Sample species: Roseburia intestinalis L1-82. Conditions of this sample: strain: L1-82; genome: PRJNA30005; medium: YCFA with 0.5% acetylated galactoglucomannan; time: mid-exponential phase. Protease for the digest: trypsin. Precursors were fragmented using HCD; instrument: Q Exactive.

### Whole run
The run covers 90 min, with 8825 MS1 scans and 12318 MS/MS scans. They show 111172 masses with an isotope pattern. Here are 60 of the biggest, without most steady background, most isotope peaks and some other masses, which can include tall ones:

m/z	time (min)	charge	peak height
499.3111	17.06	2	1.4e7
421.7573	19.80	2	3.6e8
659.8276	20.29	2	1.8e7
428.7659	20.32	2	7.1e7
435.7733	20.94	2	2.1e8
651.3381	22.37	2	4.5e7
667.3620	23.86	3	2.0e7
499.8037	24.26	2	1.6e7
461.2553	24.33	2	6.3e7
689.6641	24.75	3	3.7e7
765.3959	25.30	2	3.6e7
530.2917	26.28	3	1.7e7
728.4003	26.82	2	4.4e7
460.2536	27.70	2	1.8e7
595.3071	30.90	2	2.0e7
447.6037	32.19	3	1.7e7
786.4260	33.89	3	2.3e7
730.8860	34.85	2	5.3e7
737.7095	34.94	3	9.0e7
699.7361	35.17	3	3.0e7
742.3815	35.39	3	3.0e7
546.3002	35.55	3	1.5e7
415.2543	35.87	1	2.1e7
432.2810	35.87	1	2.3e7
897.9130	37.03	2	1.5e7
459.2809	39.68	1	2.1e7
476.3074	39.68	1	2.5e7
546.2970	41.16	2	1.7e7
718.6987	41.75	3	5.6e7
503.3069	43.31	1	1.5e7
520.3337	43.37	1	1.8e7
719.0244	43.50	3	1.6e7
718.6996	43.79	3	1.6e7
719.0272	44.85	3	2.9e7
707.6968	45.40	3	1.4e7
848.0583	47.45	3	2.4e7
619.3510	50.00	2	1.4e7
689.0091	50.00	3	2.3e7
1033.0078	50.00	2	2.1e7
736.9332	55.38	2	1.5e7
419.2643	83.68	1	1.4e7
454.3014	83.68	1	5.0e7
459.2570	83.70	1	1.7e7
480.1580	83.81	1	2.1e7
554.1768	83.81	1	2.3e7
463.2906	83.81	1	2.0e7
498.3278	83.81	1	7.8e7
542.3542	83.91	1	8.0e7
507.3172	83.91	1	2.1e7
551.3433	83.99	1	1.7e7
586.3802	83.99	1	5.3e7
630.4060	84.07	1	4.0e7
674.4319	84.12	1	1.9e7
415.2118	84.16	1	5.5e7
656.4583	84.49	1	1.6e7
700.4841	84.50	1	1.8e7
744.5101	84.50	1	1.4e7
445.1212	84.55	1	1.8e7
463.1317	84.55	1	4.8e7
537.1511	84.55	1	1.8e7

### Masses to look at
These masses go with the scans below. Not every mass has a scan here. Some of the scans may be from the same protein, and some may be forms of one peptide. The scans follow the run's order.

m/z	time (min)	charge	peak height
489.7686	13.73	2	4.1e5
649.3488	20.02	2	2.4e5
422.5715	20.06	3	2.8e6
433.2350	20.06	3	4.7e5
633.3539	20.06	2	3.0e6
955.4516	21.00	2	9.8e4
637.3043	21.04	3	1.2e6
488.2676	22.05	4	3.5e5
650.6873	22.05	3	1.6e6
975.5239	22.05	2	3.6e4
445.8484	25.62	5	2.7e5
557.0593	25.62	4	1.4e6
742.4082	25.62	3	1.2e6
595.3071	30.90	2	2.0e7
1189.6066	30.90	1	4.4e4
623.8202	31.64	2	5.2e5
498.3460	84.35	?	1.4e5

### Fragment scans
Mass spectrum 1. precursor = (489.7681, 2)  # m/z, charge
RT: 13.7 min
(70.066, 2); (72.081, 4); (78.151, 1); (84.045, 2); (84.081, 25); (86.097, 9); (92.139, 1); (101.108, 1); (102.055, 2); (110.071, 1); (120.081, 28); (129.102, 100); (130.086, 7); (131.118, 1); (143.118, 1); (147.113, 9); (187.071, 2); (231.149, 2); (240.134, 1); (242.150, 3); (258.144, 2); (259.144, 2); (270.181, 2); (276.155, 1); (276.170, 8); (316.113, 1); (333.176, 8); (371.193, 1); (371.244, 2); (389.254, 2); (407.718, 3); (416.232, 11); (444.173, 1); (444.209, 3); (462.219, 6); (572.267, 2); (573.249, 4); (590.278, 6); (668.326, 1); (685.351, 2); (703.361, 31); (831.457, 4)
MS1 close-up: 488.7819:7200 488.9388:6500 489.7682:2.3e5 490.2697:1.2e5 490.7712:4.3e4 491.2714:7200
Best hit: FKLQEGEK (confidence 99%)
Assignments: y1-18 at 129.102 | y6 at 703.361 | F immonium at 120.081 | K-17 immonium at 84.081 | y7^2+ at 416.232 | y1 at 147.113 | L/I immonium at 86.097 | b2 at 276.170 | y3 at 333.176 | y1-17 at 130.086 | y4 at 462.219 | y5 at 590.278 | y7 at 831.457 | y5-17 at 573.249 | y7-17^2+ at 407.718 | y4-18 at 444.209 | LQ internal at 242.150 | b3 at 389.254 | y5-18 at 572.267 | y6-18 at 685.351 | E immonium at 102.055 | b2-17 at 259.144 | EG internal at 187.071 | E-18 immonium at 84.045 | b3-18 at 371.244 | y2-18 at 258.144 | K immonium at 101.108 | EGE internal at 316.113 | LQE internal at 371.193 | y2 at 276.155 | QEGE internal at 444.173

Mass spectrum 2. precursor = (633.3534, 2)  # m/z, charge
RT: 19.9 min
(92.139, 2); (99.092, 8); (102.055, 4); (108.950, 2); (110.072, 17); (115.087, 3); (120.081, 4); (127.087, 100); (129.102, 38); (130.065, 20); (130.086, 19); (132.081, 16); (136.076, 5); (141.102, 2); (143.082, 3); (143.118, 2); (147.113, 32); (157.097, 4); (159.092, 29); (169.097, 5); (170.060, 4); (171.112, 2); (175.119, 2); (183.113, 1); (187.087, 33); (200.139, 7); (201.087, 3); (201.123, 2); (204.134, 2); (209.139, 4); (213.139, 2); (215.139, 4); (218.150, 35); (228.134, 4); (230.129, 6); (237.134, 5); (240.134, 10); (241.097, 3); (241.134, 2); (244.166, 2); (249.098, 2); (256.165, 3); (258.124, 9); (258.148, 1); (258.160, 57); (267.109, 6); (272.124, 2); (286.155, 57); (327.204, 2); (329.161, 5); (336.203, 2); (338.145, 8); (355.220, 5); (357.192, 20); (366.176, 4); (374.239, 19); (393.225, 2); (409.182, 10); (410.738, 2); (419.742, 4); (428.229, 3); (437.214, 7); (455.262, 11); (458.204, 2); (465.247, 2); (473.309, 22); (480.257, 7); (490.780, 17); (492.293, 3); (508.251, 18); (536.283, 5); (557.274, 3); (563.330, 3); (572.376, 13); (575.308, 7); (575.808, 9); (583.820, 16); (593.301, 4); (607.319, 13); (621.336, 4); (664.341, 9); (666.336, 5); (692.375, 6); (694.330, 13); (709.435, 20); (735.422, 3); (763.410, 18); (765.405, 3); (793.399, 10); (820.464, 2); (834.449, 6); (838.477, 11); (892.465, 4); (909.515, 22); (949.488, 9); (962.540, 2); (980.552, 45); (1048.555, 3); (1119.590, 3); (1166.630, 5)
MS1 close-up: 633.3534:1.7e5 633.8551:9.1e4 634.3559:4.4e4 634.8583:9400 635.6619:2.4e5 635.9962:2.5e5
Best hit: VWAAEHVVGVAK (confidence 99%)
Assignments: a2 at 258.160 | b2 at 286.155 | y10 at 980.552 | y1-18 at 129.102 | y2 at 218.150 | y1 at 147.113 | W immonium at 159.092 | y9 at 909.515 | y5 at 473.309 | b3 at 357.192 | y7 at 709.435 | y4 at 374.239 | y1-17 at 130.086 | y10^2+ at 490.780 | H immonium at 110.072 | y11^2+ at 583.820 | y6 at 572.376 | b6 at 694.330 | y8 at 838.477 | y9^2+ at 455.262 | b7 at 793.399 | AAEH internal at 409.182 | y11-17^2+ isotope at 575.808 | WA internal at 258.124 | b9 at 949.488 | AEH internal at 338.145 | y11-17^2+ at 575.308 | y2-18 at 200.139 | AEHV internal at 437.214 | WA-28 internal at 230.129 | EH internal at 267.109 | y7^2+ at 355.220 | HV internal at 237.134 | WAA internal at 329.161 | y11 at 1166.630 | a6 at 666.336 | VG internal at 157.097 | b8 at 892.465 | EHV internal at 366.176 | E immonium at 102.055 | GVA internal at 228.134 | HV-28 internal at 209.139 | y8^2+ at 419.742 | b4 at 428.229 | AA internal at 143.082 | b10 at 1048.555 | VVG internal at 256.165 | AA-28 internal at 115.087 | AE internal at 201.087 | b11 at 1119.590 | a7 at 765.405 | b5 at 557.274 | y8-18 at 820.464 | y8-18^2+ at 410.738 | AAE internal at 272.124 | EH-18 internal at 249.098 | y10-18 at 962.540 | HVVG internal at 393.225 | HVV internal at 336.203 | WAAE internal at 458.204 | y2-17 at 201.123 | VA-28 internal at 143.118 | VA internal at 171.112 | VGVA internal at 327.204 | EHVV internal at 465.247

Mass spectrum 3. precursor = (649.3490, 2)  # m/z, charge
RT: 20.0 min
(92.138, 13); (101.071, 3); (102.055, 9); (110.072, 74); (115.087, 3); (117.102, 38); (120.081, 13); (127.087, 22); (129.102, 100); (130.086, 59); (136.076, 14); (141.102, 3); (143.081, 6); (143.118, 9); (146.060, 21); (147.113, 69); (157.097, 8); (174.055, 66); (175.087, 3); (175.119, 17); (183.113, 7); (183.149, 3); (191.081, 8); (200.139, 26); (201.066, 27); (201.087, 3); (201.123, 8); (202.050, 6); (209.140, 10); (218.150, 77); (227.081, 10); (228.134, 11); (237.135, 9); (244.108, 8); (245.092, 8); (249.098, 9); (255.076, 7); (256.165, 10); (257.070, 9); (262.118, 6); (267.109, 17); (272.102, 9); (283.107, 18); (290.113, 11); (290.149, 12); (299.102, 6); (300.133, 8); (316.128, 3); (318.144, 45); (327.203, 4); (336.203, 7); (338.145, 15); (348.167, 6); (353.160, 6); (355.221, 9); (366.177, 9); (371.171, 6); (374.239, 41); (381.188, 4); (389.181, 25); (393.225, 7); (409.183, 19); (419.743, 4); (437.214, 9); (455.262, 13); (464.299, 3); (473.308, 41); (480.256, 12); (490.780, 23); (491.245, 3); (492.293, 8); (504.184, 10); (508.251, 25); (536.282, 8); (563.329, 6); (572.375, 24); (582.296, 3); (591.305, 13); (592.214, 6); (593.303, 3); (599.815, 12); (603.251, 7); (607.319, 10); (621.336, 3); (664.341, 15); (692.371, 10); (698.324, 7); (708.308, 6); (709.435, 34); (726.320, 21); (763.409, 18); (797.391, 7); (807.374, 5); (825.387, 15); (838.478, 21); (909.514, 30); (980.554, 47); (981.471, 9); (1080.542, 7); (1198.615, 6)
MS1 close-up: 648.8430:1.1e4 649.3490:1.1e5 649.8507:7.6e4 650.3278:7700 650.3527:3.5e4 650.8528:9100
Compared with scan 2, the neutral mass is about 31.99 Da heavier. The peaks in common include scan 2's y7, y7^2+, y8, y8^2+, y9, y9^2+, y10 and y10^2+. Moved by the same mass: scan 2's b2 to 318.144, b3 to 389.181, b6 to 726.320, b7 to 825.387, b9 to 981.471.
Best hit: VW[Dioxidation]AAEHVVGVAK (confidence 90%)
Assignments: y1-18 at 129.102 | y2 at 218.150 | H immonium at 110.072 | y1 at 147.113 | y1-17 at 130.086 | y10 at 980.554 | b2 at 318.144 | y5 at 473.308 | y4 at 374.239 | y7 at 709.435 | y9 at 909.514 | y2-18 at 200.139 | b3 at 389.181 | y6 at 572.375 | y10^2+ at 490.780 | y8 at 838.478 | b6 at 726.320 | AAEH internal at 409.183 | EH internal at 267.109 | AEH internal at 338.145 | b7 at 825.387 | y11-17^2+ at 591.305 | y9^2+ at 455.262 | a2 at 290.149 | y11^2+ at 599.815 | GVA internal at 228.134 | W[Dioxidation]A internal at 290.113 | HV-28 internal at 209.140 | VVG internal at 256.165 | EH-18 internal at 249.098 | EHV internal at 366.177 | HV internal at 237.135 | y7^2+ at 355.221 | AEHV internal at 437.214 | b9 at 981.471 | E immonium at 102.055 | b2-18 at 300.133 | y2-17 at 201.123 | VG internal at 157.097 | b10 at 1080.542 | HVVG internal at 393.225 | a7 at 797.391 | a6 at 698.324 | HVV internal at 336.203 | b6-18 at 708.308 | b3-18 at 371.171 | y11 at 1198.615 | W[Dioxidation]A-28 internal at 262.118 | AA internal at 143.081 | EHV-18 internal at 348.167 | b7-18 at 807.374 | VGVA internal at 327.203 | y8^2+ at 419.743 | AA-28 internal at 115.087 | b9^2+ at 491.245 | AE internal at 201.087

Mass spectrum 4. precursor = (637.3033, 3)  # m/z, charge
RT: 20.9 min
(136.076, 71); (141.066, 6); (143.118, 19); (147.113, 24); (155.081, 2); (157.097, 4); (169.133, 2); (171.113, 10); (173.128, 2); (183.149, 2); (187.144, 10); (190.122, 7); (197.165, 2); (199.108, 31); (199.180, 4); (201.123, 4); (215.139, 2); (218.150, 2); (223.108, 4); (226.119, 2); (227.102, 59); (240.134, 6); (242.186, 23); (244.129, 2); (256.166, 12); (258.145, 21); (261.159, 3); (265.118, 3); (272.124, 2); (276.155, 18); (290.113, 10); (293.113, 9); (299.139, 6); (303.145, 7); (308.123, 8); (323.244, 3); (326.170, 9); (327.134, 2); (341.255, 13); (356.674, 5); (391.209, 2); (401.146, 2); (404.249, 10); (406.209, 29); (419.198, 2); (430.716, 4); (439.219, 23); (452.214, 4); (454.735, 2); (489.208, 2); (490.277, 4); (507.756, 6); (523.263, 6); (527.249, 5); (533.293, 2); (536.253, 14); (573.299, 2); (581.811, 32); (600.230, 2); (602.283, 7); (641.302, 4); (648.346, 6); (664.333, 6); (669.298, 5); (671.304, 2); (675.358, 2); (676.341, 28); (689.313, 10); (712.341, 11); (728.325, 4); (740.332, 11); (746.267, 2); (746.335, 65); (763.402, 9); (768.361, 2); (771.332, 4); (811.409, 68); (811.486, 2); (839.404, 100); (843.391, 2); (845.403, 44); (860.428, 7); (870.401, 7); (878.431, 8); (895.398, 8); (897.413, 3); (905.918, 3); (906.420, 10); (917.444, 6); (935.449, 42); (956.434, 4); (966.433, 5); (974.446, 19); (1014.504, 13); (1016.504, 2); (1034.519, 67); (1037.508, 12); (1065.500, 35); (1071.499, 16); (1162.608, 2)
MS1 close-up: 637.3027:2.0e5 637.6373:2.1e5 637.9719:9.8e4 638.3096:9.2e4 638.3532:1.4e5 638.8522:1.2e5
Best hit: VAYREGYPEVGSYYEK (confidence 99%)
Assignments: b7 at 839.404 | Y immonium at 136.076 | a7 at 811.409 | y6 at 746.335 | PE internal at 227.102 | y7 at 845.403 | b9 at 1065.500 | PE-28 internal at 199.108 | b6 at 676.341 | y1 at 147.113 | y3 at 439.219 | y2-18 at 258.145 | a2 at 143.118 | y8 at 974.446 | y2 at 276.155 | y9 at 1071.499 | y9^2+ at 536.253 | a9 at 1037.508 | GSY-18 internal at 290.113 | b2 at 171.113 | y5 at 689.313 | PEV internal at 326.170 | YE internal at 293.113 | GSY internal at 308.123 | y4 at 602.283 | y14^2+ at 870.401 | YY-28 internal at 299.139 | a6 at 648.346 | y9-18^2+ at 527.249 | b4 at 490.277 | y8-18 at 956.434 | VG internal at 157.097 | y6-18 at 728.325 | YE-28 internal at 265.118 | y15^2+ at 905.918 | VGS-18 internal at 226.119 | AYR internal at 391.209 | VGS internal at 244.129 | YY internal at 327.134 | y5-18 at 671.304

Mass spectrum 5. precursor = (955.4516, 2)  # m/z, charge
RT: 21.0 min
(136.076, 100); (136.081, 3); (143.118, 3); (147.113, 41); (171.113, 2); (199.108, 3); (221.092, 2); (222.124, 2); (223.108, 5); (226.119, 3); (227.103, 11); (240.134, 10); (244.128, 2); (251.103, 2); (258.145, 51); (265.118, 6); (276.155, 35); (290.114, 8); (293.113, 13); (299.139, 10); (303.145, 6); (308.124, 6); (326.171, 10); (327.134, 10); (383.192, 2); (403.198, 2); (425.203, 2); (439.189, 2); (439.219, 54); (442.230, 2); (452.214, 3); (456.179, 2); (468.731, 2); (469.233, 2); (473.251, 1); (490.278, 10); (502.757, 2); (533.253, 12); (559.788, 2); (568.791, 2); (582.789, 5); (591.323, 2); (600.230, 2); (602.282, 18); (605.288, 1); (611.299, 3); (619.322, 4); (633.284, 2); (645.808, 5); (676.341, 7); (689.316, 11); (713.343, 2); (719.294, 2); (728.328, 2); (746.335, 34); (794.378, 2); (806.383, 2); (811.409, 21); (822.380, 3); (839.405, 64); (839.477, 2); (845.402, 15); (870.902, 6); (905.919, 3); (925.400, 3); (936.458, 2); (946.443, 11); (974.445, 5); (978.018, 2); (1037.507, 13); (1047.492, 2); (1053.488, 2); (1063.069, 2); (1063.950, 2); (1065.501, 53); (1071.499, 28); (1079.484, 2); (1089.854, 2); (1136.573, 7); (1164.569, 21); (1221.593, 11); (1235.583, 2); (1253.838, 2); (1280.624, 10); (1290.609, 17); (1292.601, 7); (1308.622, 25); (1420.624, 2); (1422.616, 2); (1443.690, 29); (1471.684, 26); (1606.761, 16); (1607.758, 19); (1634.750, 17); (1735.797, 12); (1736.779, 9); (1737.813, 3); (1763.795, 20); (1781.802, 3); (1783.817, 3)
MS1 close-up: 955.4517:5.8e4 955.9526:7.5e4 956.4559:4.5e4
The same neutral mass as scan 4, in a different charge state and at about the same time. Shared peaks include scan 4's y3, y4, y5, y6, y7, y8, y9 and y15^2+.
Best hit: VAYREGYPEVGSYYEK (confidence 99%)
Assignments: Y immonium at 136.076 | b7 at 839.405 | y3 at 439.219 | b9 at 1065.501 | y2-18 at 258.145 | y1 at 147.113 | y2 at 276.155 | y6 at 746.335 | a13 at 1443.690 | y9 at 1071.499 | b13 at 1471.684 | b12 at 1308.622 | b10 at 1164.569 | a7 at 811.409 | b15 at 1763.795 | a14 isotope at 1607.758 | y4 at 602.282 | b14 at 1634.750 | b12-18 at 1290.609 | a14 at 1606.761 | y7 at 845.402 | YE internal at 293.113 | a9 at 1037.507 | b9^2+ at 533.253 | a15 at 1735.797 | PE internal at 227.103 | precursor-18^2+ at 946.443 | y5 at 689.316 | b11 at 1221.593 | YY-28 internal at 299.139 | a12 at 1280.624 | PEV internal at 326.171 | b4 at 490.278 | YY internal at 327.134 | GSY-18 internal at 290.114 | a10 at 1136.573 | b6 at 676.341 | GSY internal at 308.124 | YE-28 internal at 265.118 | SY-28 internal at 223.108 | b12-18^2+ at 645.808 | y8 at 974.445 | b10^2+ at 582.789 | b5 at 619.322 | b11^2+ at 611.299 | a2 at 143.118 | y15^2+ at 905.919 | b7-17 at 822.380 | VGS-18 internal at 226.119 | PE-28 internal at 199.108 | b8^2+ isotope at 469.233 | b8 at 936.458 | y9-18 at 1053.488 | YYE internal at 456.179 | PEVG internal at 383.192 | b8^2+ at 468.731 | VGS internal at 244.128 | b2 at 171.113 | PEVGSY internal at 633.284 | y6-18 at 728.328 | a5 at 591.323 | y12 at 1420.624 | b9-18 at 1047.492 | SY internal at 251.103 | GY internal at 221.092 | b4-17 at 473.251

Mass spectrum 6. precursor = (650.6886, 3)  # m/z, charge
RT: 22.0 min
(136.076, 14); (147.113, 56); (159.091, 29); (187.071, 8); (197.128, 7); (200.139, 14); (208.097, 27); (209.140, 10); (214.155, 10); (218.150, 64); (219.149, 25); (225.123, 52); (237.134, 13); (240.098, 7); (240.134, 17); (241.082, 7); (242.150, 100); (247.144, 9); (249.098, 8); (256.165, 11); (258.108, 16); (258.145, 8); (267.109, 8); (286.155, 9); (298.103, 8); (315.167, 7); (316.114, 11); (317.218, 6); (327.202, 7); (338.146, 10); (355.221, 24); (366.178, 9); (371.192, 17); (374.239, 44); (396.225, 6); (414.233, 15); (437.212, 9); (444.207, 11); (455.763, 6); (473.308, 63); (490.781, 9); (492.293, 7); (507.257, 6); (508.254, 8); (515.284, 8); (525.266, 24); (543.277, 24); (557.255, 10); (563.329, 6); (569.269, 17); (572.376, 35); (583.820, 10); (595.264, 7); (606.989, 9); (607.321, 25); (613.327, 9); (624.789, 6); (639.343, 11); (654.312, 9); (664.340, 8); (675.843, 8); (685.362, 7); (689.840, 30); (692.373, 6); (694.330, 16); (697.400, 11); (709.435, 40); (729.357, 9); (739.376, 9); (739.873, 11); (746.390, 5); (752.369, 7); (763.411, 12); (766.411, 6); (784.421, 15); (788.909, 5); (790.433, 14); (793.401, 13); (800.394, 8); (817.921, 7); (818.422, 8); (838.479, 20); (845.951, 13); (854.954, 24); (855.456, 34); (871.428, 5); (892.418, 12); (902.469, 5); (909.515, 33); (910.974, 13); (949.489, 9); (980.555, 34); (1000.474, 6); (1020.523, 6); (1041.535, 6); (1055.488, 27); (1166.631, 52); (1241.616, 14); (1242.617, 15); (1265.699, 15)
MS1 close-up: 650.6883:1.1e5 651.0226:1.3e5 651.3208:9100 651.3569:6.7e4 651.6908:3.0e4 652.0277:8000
Relative to scan 2, the neutral mass is about 684.35 Da heavier. The peaks in common include that scan's y7, y7^2+, y8, y9, y10, y10^2+, y11 and y11^2+. Shifted by that mass: that scan's b3 to 1041.535 (b9 here), b5 to 1241.616 (b11 here).
Best hit: LQEGEKVWAAEHVVGVAK (confidence 99%)
Assignments: b2 at 242.150 | y2 at 218.150 | y5 at 473.308 | y1 at 147.113 | b2-17 at 225.123 | y11 at 1166.631 | y4 at 374.239 | y7 at 709.435 | y6 at 572.376 | y16^2+ isotope at 855.456 | y10 at 980.555 | y9 at 909.515 | b12^2+ at 689.840 | W immonium at 159.091 | y7^2+ at 355.221 | y16^2+ at 854.954 | y8 at 838.479 | b3 at 371.192 | EK-18 internal at 240.134 | QE internal at 258.108 | y12 at 1265.699 | GEKV internal at 414.233 | b7 at 784.421 | b11 isotope at 1242.617 | y2-18 at 200.139 | b11 at 1241.616 | y15^2+ at 790.433 | y16-18^2+ at 845.951 | HV internal at 237.134 | y13^2+ at 697.400 | VVG internal at 256.165 | EGE internal at 316.114 | EGEK internal at 444.207 | b13^2+ isotope at 739.873 | HV-28 internal at 209.140 | a2 at 214.155 | b5 at 557.255 | AEH internal at 338.146 | y11^2+ at 583.820 | AEHV internal at 437.212 | VW internal at 286.155 | y10^2+ at 490.781 | EHV internal at 366.178 | b13^2+ at 739.376 | EH internal at 267.109 | EG internal at 187.071 | EGE-18 internal at 298.103 | EK internal at 258.145 | EH-18 internal at 249.098 | GEK internal at 315.167 | VGVA internal at 327.202 | QE-18 internal at 240.098 | y3 at 317.218 | b7-18 at 766.411 | b9 at 1041.535 | b17^2+ at 902.469 | b14^2+ at 788.909

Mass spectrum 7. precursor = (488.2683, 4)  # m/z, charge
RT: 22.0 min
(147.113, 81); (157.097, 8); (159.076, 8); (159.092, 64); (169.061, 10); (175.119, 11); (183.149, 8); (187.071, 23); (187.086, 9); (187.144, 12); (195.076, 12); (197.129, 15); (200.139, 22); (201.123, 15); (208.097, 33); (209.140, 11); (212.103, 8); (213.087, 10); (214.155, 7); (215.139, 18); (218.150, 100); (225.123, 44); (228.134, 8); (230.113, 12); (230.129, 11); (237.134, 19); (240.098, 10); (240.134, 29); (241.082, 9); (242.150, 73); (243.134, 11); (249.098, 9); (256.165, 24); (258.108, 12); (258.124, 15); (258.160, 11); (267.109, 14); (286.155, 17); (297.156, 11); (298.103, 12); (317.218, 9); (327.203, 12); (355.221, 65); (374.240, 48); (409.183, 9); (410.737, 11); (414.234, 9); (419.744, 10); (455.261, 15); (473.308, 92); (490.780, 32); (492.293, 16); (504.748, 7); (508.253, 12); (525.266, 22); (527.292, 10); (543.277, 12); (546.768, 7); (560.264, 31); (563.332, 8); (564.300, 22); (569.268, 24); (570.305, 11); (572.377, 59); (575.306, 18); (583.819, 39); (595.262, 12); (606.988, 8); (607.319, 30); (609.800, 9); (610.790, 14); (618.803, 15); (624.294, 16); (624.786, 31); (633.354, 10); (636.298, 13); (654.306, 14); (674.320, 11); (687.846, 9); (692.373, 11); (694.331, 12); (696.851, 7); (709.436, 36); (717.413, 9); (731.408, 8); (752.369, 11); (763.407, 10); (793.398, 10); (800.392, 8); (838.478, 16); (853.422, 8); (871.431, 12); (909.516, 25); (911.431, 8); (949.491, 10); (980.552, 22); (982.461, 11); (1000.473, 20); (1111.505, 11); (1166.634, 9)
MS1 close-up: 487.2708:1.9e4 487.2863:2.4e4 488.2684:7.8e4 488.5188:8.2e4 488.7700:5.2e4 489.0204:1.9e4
The same neutral mass as scan 6, in a different charge state and at about the same time. The peaks in common include that scan's y7, y7^2+, y8, y9, y10, y10^2+, y11 and y11^2+.
Best hit: LQEGEKVWAAEHVVGVAK (confidence 99%)
Assignments: y2 at 218.150 | y5 at 473.308 | y1 at 147.113 | b2 at 242.150 | y7^2+ at 355.221 | W immonium at 159.092 | y6 at 572.377 | y4 at 374.240 | b2-17 at 225.123 | y11^2+ at 583.819 | y7 at 709.436 | y10^2+ at 490.780 | y9 at 909.516 | VVG internal at 256.165 | EG internal at 187.071 | y2-18 at 200.139 | y10 at 980.552 | HV internal at 237.134 | y11-17^2+ at 575.306 | VW internal at 286.155 | y8 at 838.478 | y2-17 at 201.123 | y9^2+ at 455.261 | WA internal at 258.124 | EH internal at 267.109 | VGVA internal at 327.203 | QE internal at 258.108 | QE-28 internal at 230.113 | HV-28 internal at 209.140 | VW-28 internal at 258.160 | y16^3+ at 570.305 | WA-28 internal at 230.129 | y8-18^2+ at 410.737 | y15^3+ at 527.292 | EG-18 internal at 169.061 | y12^2+ at 633.354 | y8^2+ at 419.744 | QE-18 internal at 240.098 | y11 at 1166.634 | y3 at 317.218 | EH-18 internal at 249.098 | AAEH internal at 409.183 | GEKV internal at 414.234 | GVA internal at 228.134 | VG internal at 157.097 | EG-28 internal at 159.076 | a2 at 214.155

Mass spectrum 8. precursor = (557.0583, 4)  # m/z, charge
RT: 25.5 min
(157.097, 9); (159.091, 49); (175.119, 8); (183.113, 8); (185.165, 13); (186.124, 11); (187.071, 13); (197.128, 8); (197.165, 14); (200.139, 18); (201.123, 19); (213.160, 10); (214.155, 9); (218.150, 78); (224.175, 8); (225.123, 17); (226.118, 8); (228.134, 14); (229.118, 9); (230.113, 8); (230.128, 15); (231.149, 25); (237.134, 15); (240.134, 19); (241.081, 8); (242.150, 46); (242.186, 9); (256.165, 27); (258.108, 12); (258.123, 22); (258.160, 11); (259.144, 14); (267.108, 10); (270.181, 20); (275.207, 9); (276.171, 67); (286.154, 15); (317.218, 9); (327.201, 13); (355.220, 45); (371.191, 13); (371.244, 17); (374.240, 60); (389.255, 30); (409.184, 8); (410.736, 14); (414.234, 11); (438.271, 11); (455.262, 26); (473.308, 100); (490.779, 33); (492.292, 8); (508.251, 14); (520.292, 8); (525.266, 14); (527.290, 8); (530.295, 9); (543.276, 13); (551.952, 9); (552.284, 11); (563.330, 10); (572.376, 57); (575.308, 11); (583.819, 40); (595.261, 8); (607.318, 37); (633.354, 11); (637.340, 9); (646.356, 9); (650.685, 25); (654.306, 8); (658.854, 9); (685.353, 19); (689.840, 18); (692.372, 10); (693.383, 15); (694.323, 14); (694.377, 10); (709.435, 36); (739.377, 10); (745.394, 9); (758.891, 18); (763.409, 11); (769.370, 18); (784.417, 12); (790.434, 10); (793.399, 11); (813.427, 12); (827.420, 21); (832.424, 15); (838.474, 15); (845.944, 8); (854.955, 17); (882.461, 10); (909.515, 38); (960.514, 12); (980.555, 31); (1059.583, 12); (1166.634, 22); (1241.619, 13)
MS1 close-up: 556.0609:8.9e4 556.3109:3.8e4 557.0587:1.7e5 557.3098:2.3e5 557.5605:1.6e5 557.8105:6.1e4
Relative to scan 7, the neutral mass is about 275.16 Da heavier. The peaks in common include that scan's y9, y9^2+, y10, y10^2+, y11, y11^2+, y12^2+ and y15^3+.
Best hit: FKLQEGEKVWAAEHVVGVAK (confidence 99%)
Assignments: y5 at 473.308 | y2 at 218.150 | b2 at 276.171 | y4 at 374.240 | y6 at 572.376 | W immonium at 159.091 | LQ internal at 242.150 | y7^2+ at 355.220 | y11^2+ at 583.819 | y9 at 909.515 | y7 at 709.435 | y10^2+ at 490.779 | y10 at 980.555 | b3 at 389.255 | VVG internal at 256.165 | y9^2+ at 455.262 | y18^3+ at 650.685 | y11 at 1166.634 | WA internal at 258.123 | b14^2+ at 827.420 | y2-17 at 201.123 | y2-18 at 200.139 | b13^2+ at 758.891 | b3-18 at 371.244 | y16^2+ at 854.955 | y19^3+ at 693.383 | y8 at 838.474 | VW internal at 286.154 | WA-28 internal at 230.128 | HV internal at 237.134 | b7 at 832.424 | y8-18^2+ at 410.736 | b2-17 at 259.144 | GVA internal at 228.134 | LQE internal at 371.191 | VGVA internal at 327.201 | EG internal at 187.071 | b9 at 1059.583 | QE internal at 258.108 | b8 at 960.514 | b2-18 at 258.160 | y11-17^2+ at 575.308 | b14^3+ isotope at 552.284 | b3-18^2+ at 186.124 | y12^2+ at 633.354 | GEKV internal at 414.234 | b12^2+ at 694.377 | y15^2+ at 790.434 | EH internal at 267.108 | VG internal at 157.097 | b11^2+ at 658.854 | y3 at 317.218 | b5 at 646.356 | KL internal at 242.186 | LQ-28 internal at 214.155 | b9^2+ at 530.295 | b14^3+ at 551.952 | AAEH internal at 409.184 | QE-28 internal at 230.113 | y15^3+ at 527.290 | y16-18^2+ at 845.944 | y19^4+ at 520.292

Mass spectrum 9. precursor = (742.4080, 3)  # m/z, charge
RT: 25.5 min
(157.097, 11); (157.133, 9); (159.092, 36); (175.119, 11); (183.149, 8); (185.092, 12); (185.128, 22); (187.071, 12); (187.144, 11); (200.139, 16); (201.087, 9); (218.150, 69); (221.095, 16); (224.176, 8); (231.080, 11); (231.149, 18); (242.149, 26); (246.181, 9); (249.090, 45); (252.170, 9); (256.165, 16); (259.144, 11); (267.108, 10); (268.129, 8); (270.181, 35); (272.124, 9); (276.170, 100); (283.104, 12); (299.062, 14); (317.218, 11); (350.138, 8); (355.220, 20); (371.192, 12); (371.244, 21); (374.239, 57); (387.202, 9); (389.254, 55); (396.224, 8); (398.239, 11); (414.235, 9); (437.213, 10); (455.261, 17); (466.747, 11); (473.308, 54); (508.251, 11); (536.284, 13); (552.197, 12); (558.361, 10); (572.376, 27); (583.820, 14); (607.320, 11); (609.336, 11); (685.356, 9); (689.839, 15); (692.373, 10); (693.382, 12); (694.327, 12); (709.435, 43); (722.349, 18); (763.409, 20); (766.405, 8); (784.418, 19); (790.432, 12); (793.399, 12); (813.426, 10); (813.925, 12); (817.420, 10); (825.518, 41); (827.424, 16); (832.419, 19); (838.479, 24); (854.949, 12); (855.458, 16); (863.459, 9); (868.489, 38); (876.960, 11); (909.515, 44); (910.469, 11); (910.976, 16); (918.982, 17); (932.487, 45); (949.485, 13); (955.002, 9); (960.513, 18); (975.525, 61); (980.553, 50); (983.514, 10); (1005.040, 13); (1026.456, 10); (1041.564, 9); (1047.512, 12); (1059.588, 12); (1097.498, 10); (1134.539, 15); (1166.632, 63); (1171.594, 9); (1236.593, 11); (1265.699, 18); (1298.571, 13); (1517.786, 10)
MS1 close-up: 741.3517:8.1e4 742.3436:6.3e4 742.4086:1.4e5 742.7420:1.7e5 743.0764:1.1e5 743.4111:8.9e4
The same neutral mass as scan 8, in a different charge state and at about the same time. Shared peaks include scan 8's y9, y9^2+, y10, y11, y11^2+, y15^2+, y16^2+ and y19^3+.
Best hit: FKLQEGEKVWAAEHVVGVAK (confidence 99%)
Assignments: b2 at 276.170 | y2 at 218.150 | y11 at 1166.632 | y18^2+ at 975.525 | y4 at 374.239 | b3 at 389.254 | y5 at 473.308 | y10 at 980.553 | y9 at 909.515 | y7 at 709.435 | W immonium at 159.092 | y6 at 572.376 | LQ internal at 242.149 | y8 at 838.479 | b3-18 at 371.244 | y7^2+ at 355.220 | b7 at 832.419 | b8 at 960.513 | y12 at 1265.699 | y17^2+ at 918.982 | y9^2+ at 455.261 | b14^2+ at 827.424 | y16^2+ isotope at 855.458 | VVG internal at 256.165 | y2-18 at 200.139 | y17-17^2+ isotope at 910.976 | y11^2+ at 583.820 | y16^2+ at 854.949 | y15^2+ at 790.432 | LQE internal at 371.192 | b9 at 1059.588 | y19^3+ at 693.382 | EG internal at 187.071 | y3 at 317.218 | y17-17^2+ at 910.469 | b15^2+ at 876.960 | VG internal at 157.097 | b2-17 at 259.144 | EH internal at 267.108 | AEHV internal at 437.213 | b9-18 at 1041.564 | AE internal at 201.087 | AAE internal at 272.124 | GEKV internal at 414.235 | b17^2+ at 955.002
Another precursor seems to contribute: M[Oxidation]TTSDPIADM[Oxidation]LTR (2+), giving y1 at 175.119 | b2 at 249.090 | b3 at 350.138 | y4 at 536.284 | b5 at 552.197 | y6 at 722.349 | y8 at 932.487 | y9 at 1047.512 | y10 at 1134.539

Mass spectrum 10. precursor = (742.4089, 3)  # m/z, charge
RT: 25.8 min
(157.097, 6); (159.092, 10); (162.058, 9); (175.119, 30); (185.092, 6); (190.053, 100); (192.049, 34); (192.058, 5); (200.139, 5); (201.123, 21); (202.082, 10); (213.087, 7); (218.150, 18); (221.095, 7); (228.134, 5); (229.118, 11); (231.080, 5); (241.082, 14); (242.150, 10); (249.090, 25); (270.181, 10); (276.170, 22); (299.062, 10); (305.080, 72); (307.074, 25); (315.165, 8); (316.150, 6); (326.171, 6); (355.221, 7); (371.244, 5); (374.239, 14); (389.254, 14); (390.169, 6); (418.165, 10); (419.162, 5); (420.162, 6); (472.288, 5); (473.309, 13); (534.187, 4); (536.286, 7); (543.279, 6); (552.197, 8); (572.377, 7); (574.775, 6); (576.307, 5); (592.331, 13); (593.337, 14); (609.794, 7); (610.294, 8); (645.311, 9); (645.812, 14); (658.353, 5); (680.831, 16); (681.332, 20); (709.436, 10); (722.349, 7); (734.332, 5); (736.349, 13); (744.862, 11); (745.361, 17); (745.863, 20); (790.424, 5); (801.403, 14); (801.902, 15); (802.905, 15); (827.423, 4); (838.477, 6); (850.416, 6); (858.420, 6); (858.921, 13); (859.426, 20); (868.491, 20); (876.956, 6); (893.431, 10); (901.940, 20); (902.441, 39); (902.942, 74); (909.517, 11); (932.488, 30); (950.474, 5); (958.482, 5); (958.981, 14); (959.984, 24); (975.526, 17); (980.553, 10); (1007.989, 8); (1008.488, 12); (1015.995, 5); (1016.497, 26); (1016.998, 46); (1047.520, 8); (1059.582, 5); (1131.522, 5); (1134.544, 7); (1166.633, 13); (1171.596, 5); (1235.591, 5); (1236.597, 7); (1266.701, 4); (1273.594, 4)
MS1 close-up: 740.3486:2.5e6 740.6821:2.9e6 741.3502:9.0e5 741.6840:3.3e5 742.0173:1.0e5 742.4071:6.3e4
Same neutral mass as scan 8, in a different charge state and at about the same time. Recurring here: scan 8's y5, y6, y7, y7^2+, y8, y9, y10 and y11.
Best hit: FKLQEGEKVWAAEHVVGVAK (confidence 99%)
Assignments: b2 at 276.170 | y2-17 at 201.123 | y2 at 218.150 | y18^2+ at 975.526 | b3 at 389.254 | y4 at 374.239 | y11 at 1166.633 | y5 at 473.309 | y9 at 909.517 | y10 at 980.553 | y7 at 709.436 | W immonium at 159.092 | b5-17^2+ at 315.165 | y6 at 572.377 | y7^2+ at 355.221 | y8 at 838.477 | b15^2+ at 876.956 | y2-18 at 200.139 | b9 at 1059.582 | b3-18 at 371.244 | b14^2+ at 827.423
Another precursor seems to contribute: M[Oxidation]TTSDPIADM[Oxidation]LTR (2+), giving y1 at 175.119 | b2 at 249.090 | y4 at 536.286 | b5 at 552.197 | y6 at 722.349 | y8 at 932.488 | y9 at 1047.520 | y10 at 1134.544 | y11 at 1235.591

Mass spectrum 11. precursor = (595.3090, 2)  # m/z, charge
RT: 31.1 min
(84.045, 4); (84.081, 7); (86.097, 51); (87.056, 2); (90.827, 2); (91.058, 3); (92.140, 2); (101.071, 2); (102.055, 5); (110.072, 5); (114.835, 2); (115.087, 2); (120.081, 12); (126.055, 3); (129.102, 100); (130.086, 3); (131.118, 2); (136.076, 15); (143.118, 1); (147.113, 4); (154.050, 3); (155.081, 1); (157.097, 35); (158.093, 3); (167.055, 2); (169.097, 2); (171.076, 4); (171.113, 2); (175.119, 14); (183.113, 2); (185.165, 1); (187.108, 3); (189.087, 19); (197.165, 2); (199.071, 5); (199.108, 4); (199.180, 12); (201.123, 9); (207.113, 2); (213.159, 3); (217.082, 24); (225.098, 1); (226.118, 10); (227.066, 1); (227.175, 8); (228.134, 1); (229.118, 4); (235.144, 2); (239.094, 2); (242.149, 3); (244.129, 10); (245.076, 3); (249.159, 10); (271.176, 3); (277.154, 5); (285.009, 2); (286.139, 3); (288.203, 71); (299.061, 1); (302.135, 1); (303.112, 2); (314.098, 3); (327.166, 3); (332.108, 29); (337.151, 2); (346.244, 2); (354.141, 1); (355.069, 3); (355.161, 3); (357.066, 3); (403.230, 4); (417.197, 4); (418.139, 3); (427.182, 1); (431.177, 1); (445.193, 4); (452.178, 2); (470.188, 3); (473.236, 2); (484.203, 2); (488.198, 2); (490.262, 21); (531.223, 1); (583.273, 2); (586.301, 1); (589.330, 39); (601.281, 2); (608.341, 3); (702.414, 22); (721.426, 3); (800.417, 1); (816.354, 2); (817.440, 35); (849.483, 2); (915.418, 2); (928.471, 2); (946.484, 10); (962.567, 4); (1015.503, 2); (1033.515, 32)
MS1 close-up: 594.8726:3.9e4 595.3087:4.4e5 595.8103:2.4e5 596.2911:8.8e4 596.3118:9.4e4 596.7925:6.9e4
Best hit: GVSEDIVSDLR (confidence 99%)
Assignments: a2 at 129.102 | y2 at 288.203 | L/I immonium at 86.097 | y5 at 589.330 | b2 at 157.097 | y7 at 817.440 | y9 at 1033.515 | SED internal at 332.108 | SE internal at 217.082 | y6 at 702.414 | y4 at 490.262 | SE-28 internal at 189.087 | y1 at 175.119 | y8 at 946.484 | b3 at 244.129 | b3-18 at 226.118 | DI-28 internal at 201.123 | E immonium at 102.055 | SE-18 internal at 199.071 | y3 at 403.230 | E-18 immonium at 84.045 | SEDI internal at 445.193 | DI internal at 229.118 | b5-18 at 470.188 | SED-18 internal at 314.098 | b4-18 at 355.161 | ED internal at 245.076 | IV internal at 213.159 | y1-17 at 158.093 | VS internal at 187.108 | y2-17 at 271.176 | y4-17 at 473.236 | VS-18 internal at 169.097 | b5 at 488.198 | b6-18 at 583.273 | y8-18 at 928.471 | b6 at 601.281 | y7-17 at 800.417 | ED-18 internal at 227.066 | precursor-18^2+ at 586.301 | IV-28 internal at 185.165 | VSED internal at 431.177 | VSD internal at 302.135

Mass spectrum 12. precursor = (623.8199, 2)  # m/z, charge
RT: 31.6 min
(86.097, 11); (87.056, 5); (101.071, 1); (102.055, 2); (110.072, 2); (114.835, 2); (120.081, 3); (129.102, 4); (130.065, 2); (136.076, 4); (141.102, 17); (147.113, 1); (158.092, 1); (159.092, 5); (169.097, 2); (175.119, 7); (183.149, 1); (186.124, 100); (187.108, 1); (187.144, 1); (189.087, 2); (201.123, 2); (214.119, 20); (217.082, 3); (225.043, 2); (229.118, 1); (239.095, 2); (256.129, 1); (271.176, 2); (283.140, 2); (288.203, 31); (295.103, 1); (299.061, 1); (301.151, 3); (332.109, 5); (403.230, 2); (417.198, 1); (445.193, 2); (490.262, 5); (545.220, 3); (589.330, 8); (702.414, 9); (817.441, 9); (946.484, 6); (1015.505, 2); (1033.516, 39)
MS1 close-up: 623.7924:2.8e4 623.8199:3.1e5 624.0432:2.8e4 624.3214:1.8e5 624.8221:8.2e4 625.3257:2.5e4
Compared with scan 11, this peptide measures about 57.02 Da heavier. The peaks in common include that scan's y2, y3, y4, y5, y6, y7, y8 and y9. Shifted by that mass: that scan's b2 to 214.119, b3 to 301.151, b5 to 545.220.
Best hit: [Carbamidomethyl]-GVSEDIVSDLR (confidence 65%)
Assignments: a2 at 186.124 | y9 at 1033.516 | y2 at 288.203 | b2 at 214.119 | L/I immonium at 86.097 | y7 at 817.441 | y6 at 702.414 | y5 at 589.330 | y1 at 175.119 | y8 at 946.484 | SED internal at 332.109 | y4 at 490.262 | a1 at 87.056 | b3 at 301.151 | b5 at 545.220 | SE internal at 217.082 | b3-18 at 283.140 | DI-28 internal at 201.123 | SE-28 internal at 189.087 | SEDI internal at 445.193 | VS-18 internal at 169.097 | y2-17 at 271.176 | y9-18 at 1015.505 | E immonium at 102.055 | y3 at 403.230 | VS internal at 187.108 | y1-17 at 158.092 | DI internal at 229.118

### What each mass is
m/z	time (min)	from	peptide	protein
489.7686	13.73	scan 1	FKLQEGEK	rbr3A
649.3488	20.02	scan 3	VW[Dioxidation]AAEHVVGVAK	rbr3A
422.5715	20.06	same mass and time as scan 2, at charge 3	VWAAEHVVGVAK	rbr3A
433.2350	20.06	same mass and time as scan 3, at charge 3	VW[Dioxidation]AAEHVVGVAK	rbr3A
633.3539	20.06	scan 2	VWAAEHVVGVAK	rbr3A
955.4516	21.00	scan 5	VAYREGYPEVGSYYEK	rbr3A
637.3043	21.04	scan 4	VAYREGYPEVGSYYEK	rbr3A
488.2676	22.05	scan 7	LQEGEKVWAAEHVVGVAK	rbr3A
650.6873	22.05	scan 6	LQEGEKVWAAEHVVGVAK	rbr3A
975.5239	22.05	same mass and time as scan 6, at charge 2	LQEGEKVWAAEHVVGVAK	rbr3A
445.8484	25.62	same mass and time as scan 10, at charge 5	FKLQEGEKVWAAEHVVGVAK	rbr3A
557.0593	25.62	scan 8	FKLQEGEKVWAAEHVVGVAK	rbr3A
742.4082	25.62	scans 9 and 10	FKLQEGEKVWAAEHVVGVAK	rbr3A
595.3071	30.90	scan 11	GVSEDIVSDLR	rbr3A
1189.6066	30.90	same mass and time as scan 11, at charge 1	GVSEDIVSDLR	rbr3A
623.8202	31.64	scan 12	[Carbamidomethyl]-GVSEDIVSDLR (uncertain)	rbr3A, if the peptide is right
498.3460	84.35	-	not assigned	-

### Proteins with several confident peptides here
- Scans 1, 2, 3, 4, 5, 6, 7, 8, 9, 10 and 11: 6 peptides of Reverse rubrerythrin-1 (rbr3A, C7GAM0). These scans cover residues 32-62 and 81-96 of its 180 residues. Scan 12 may belong here too.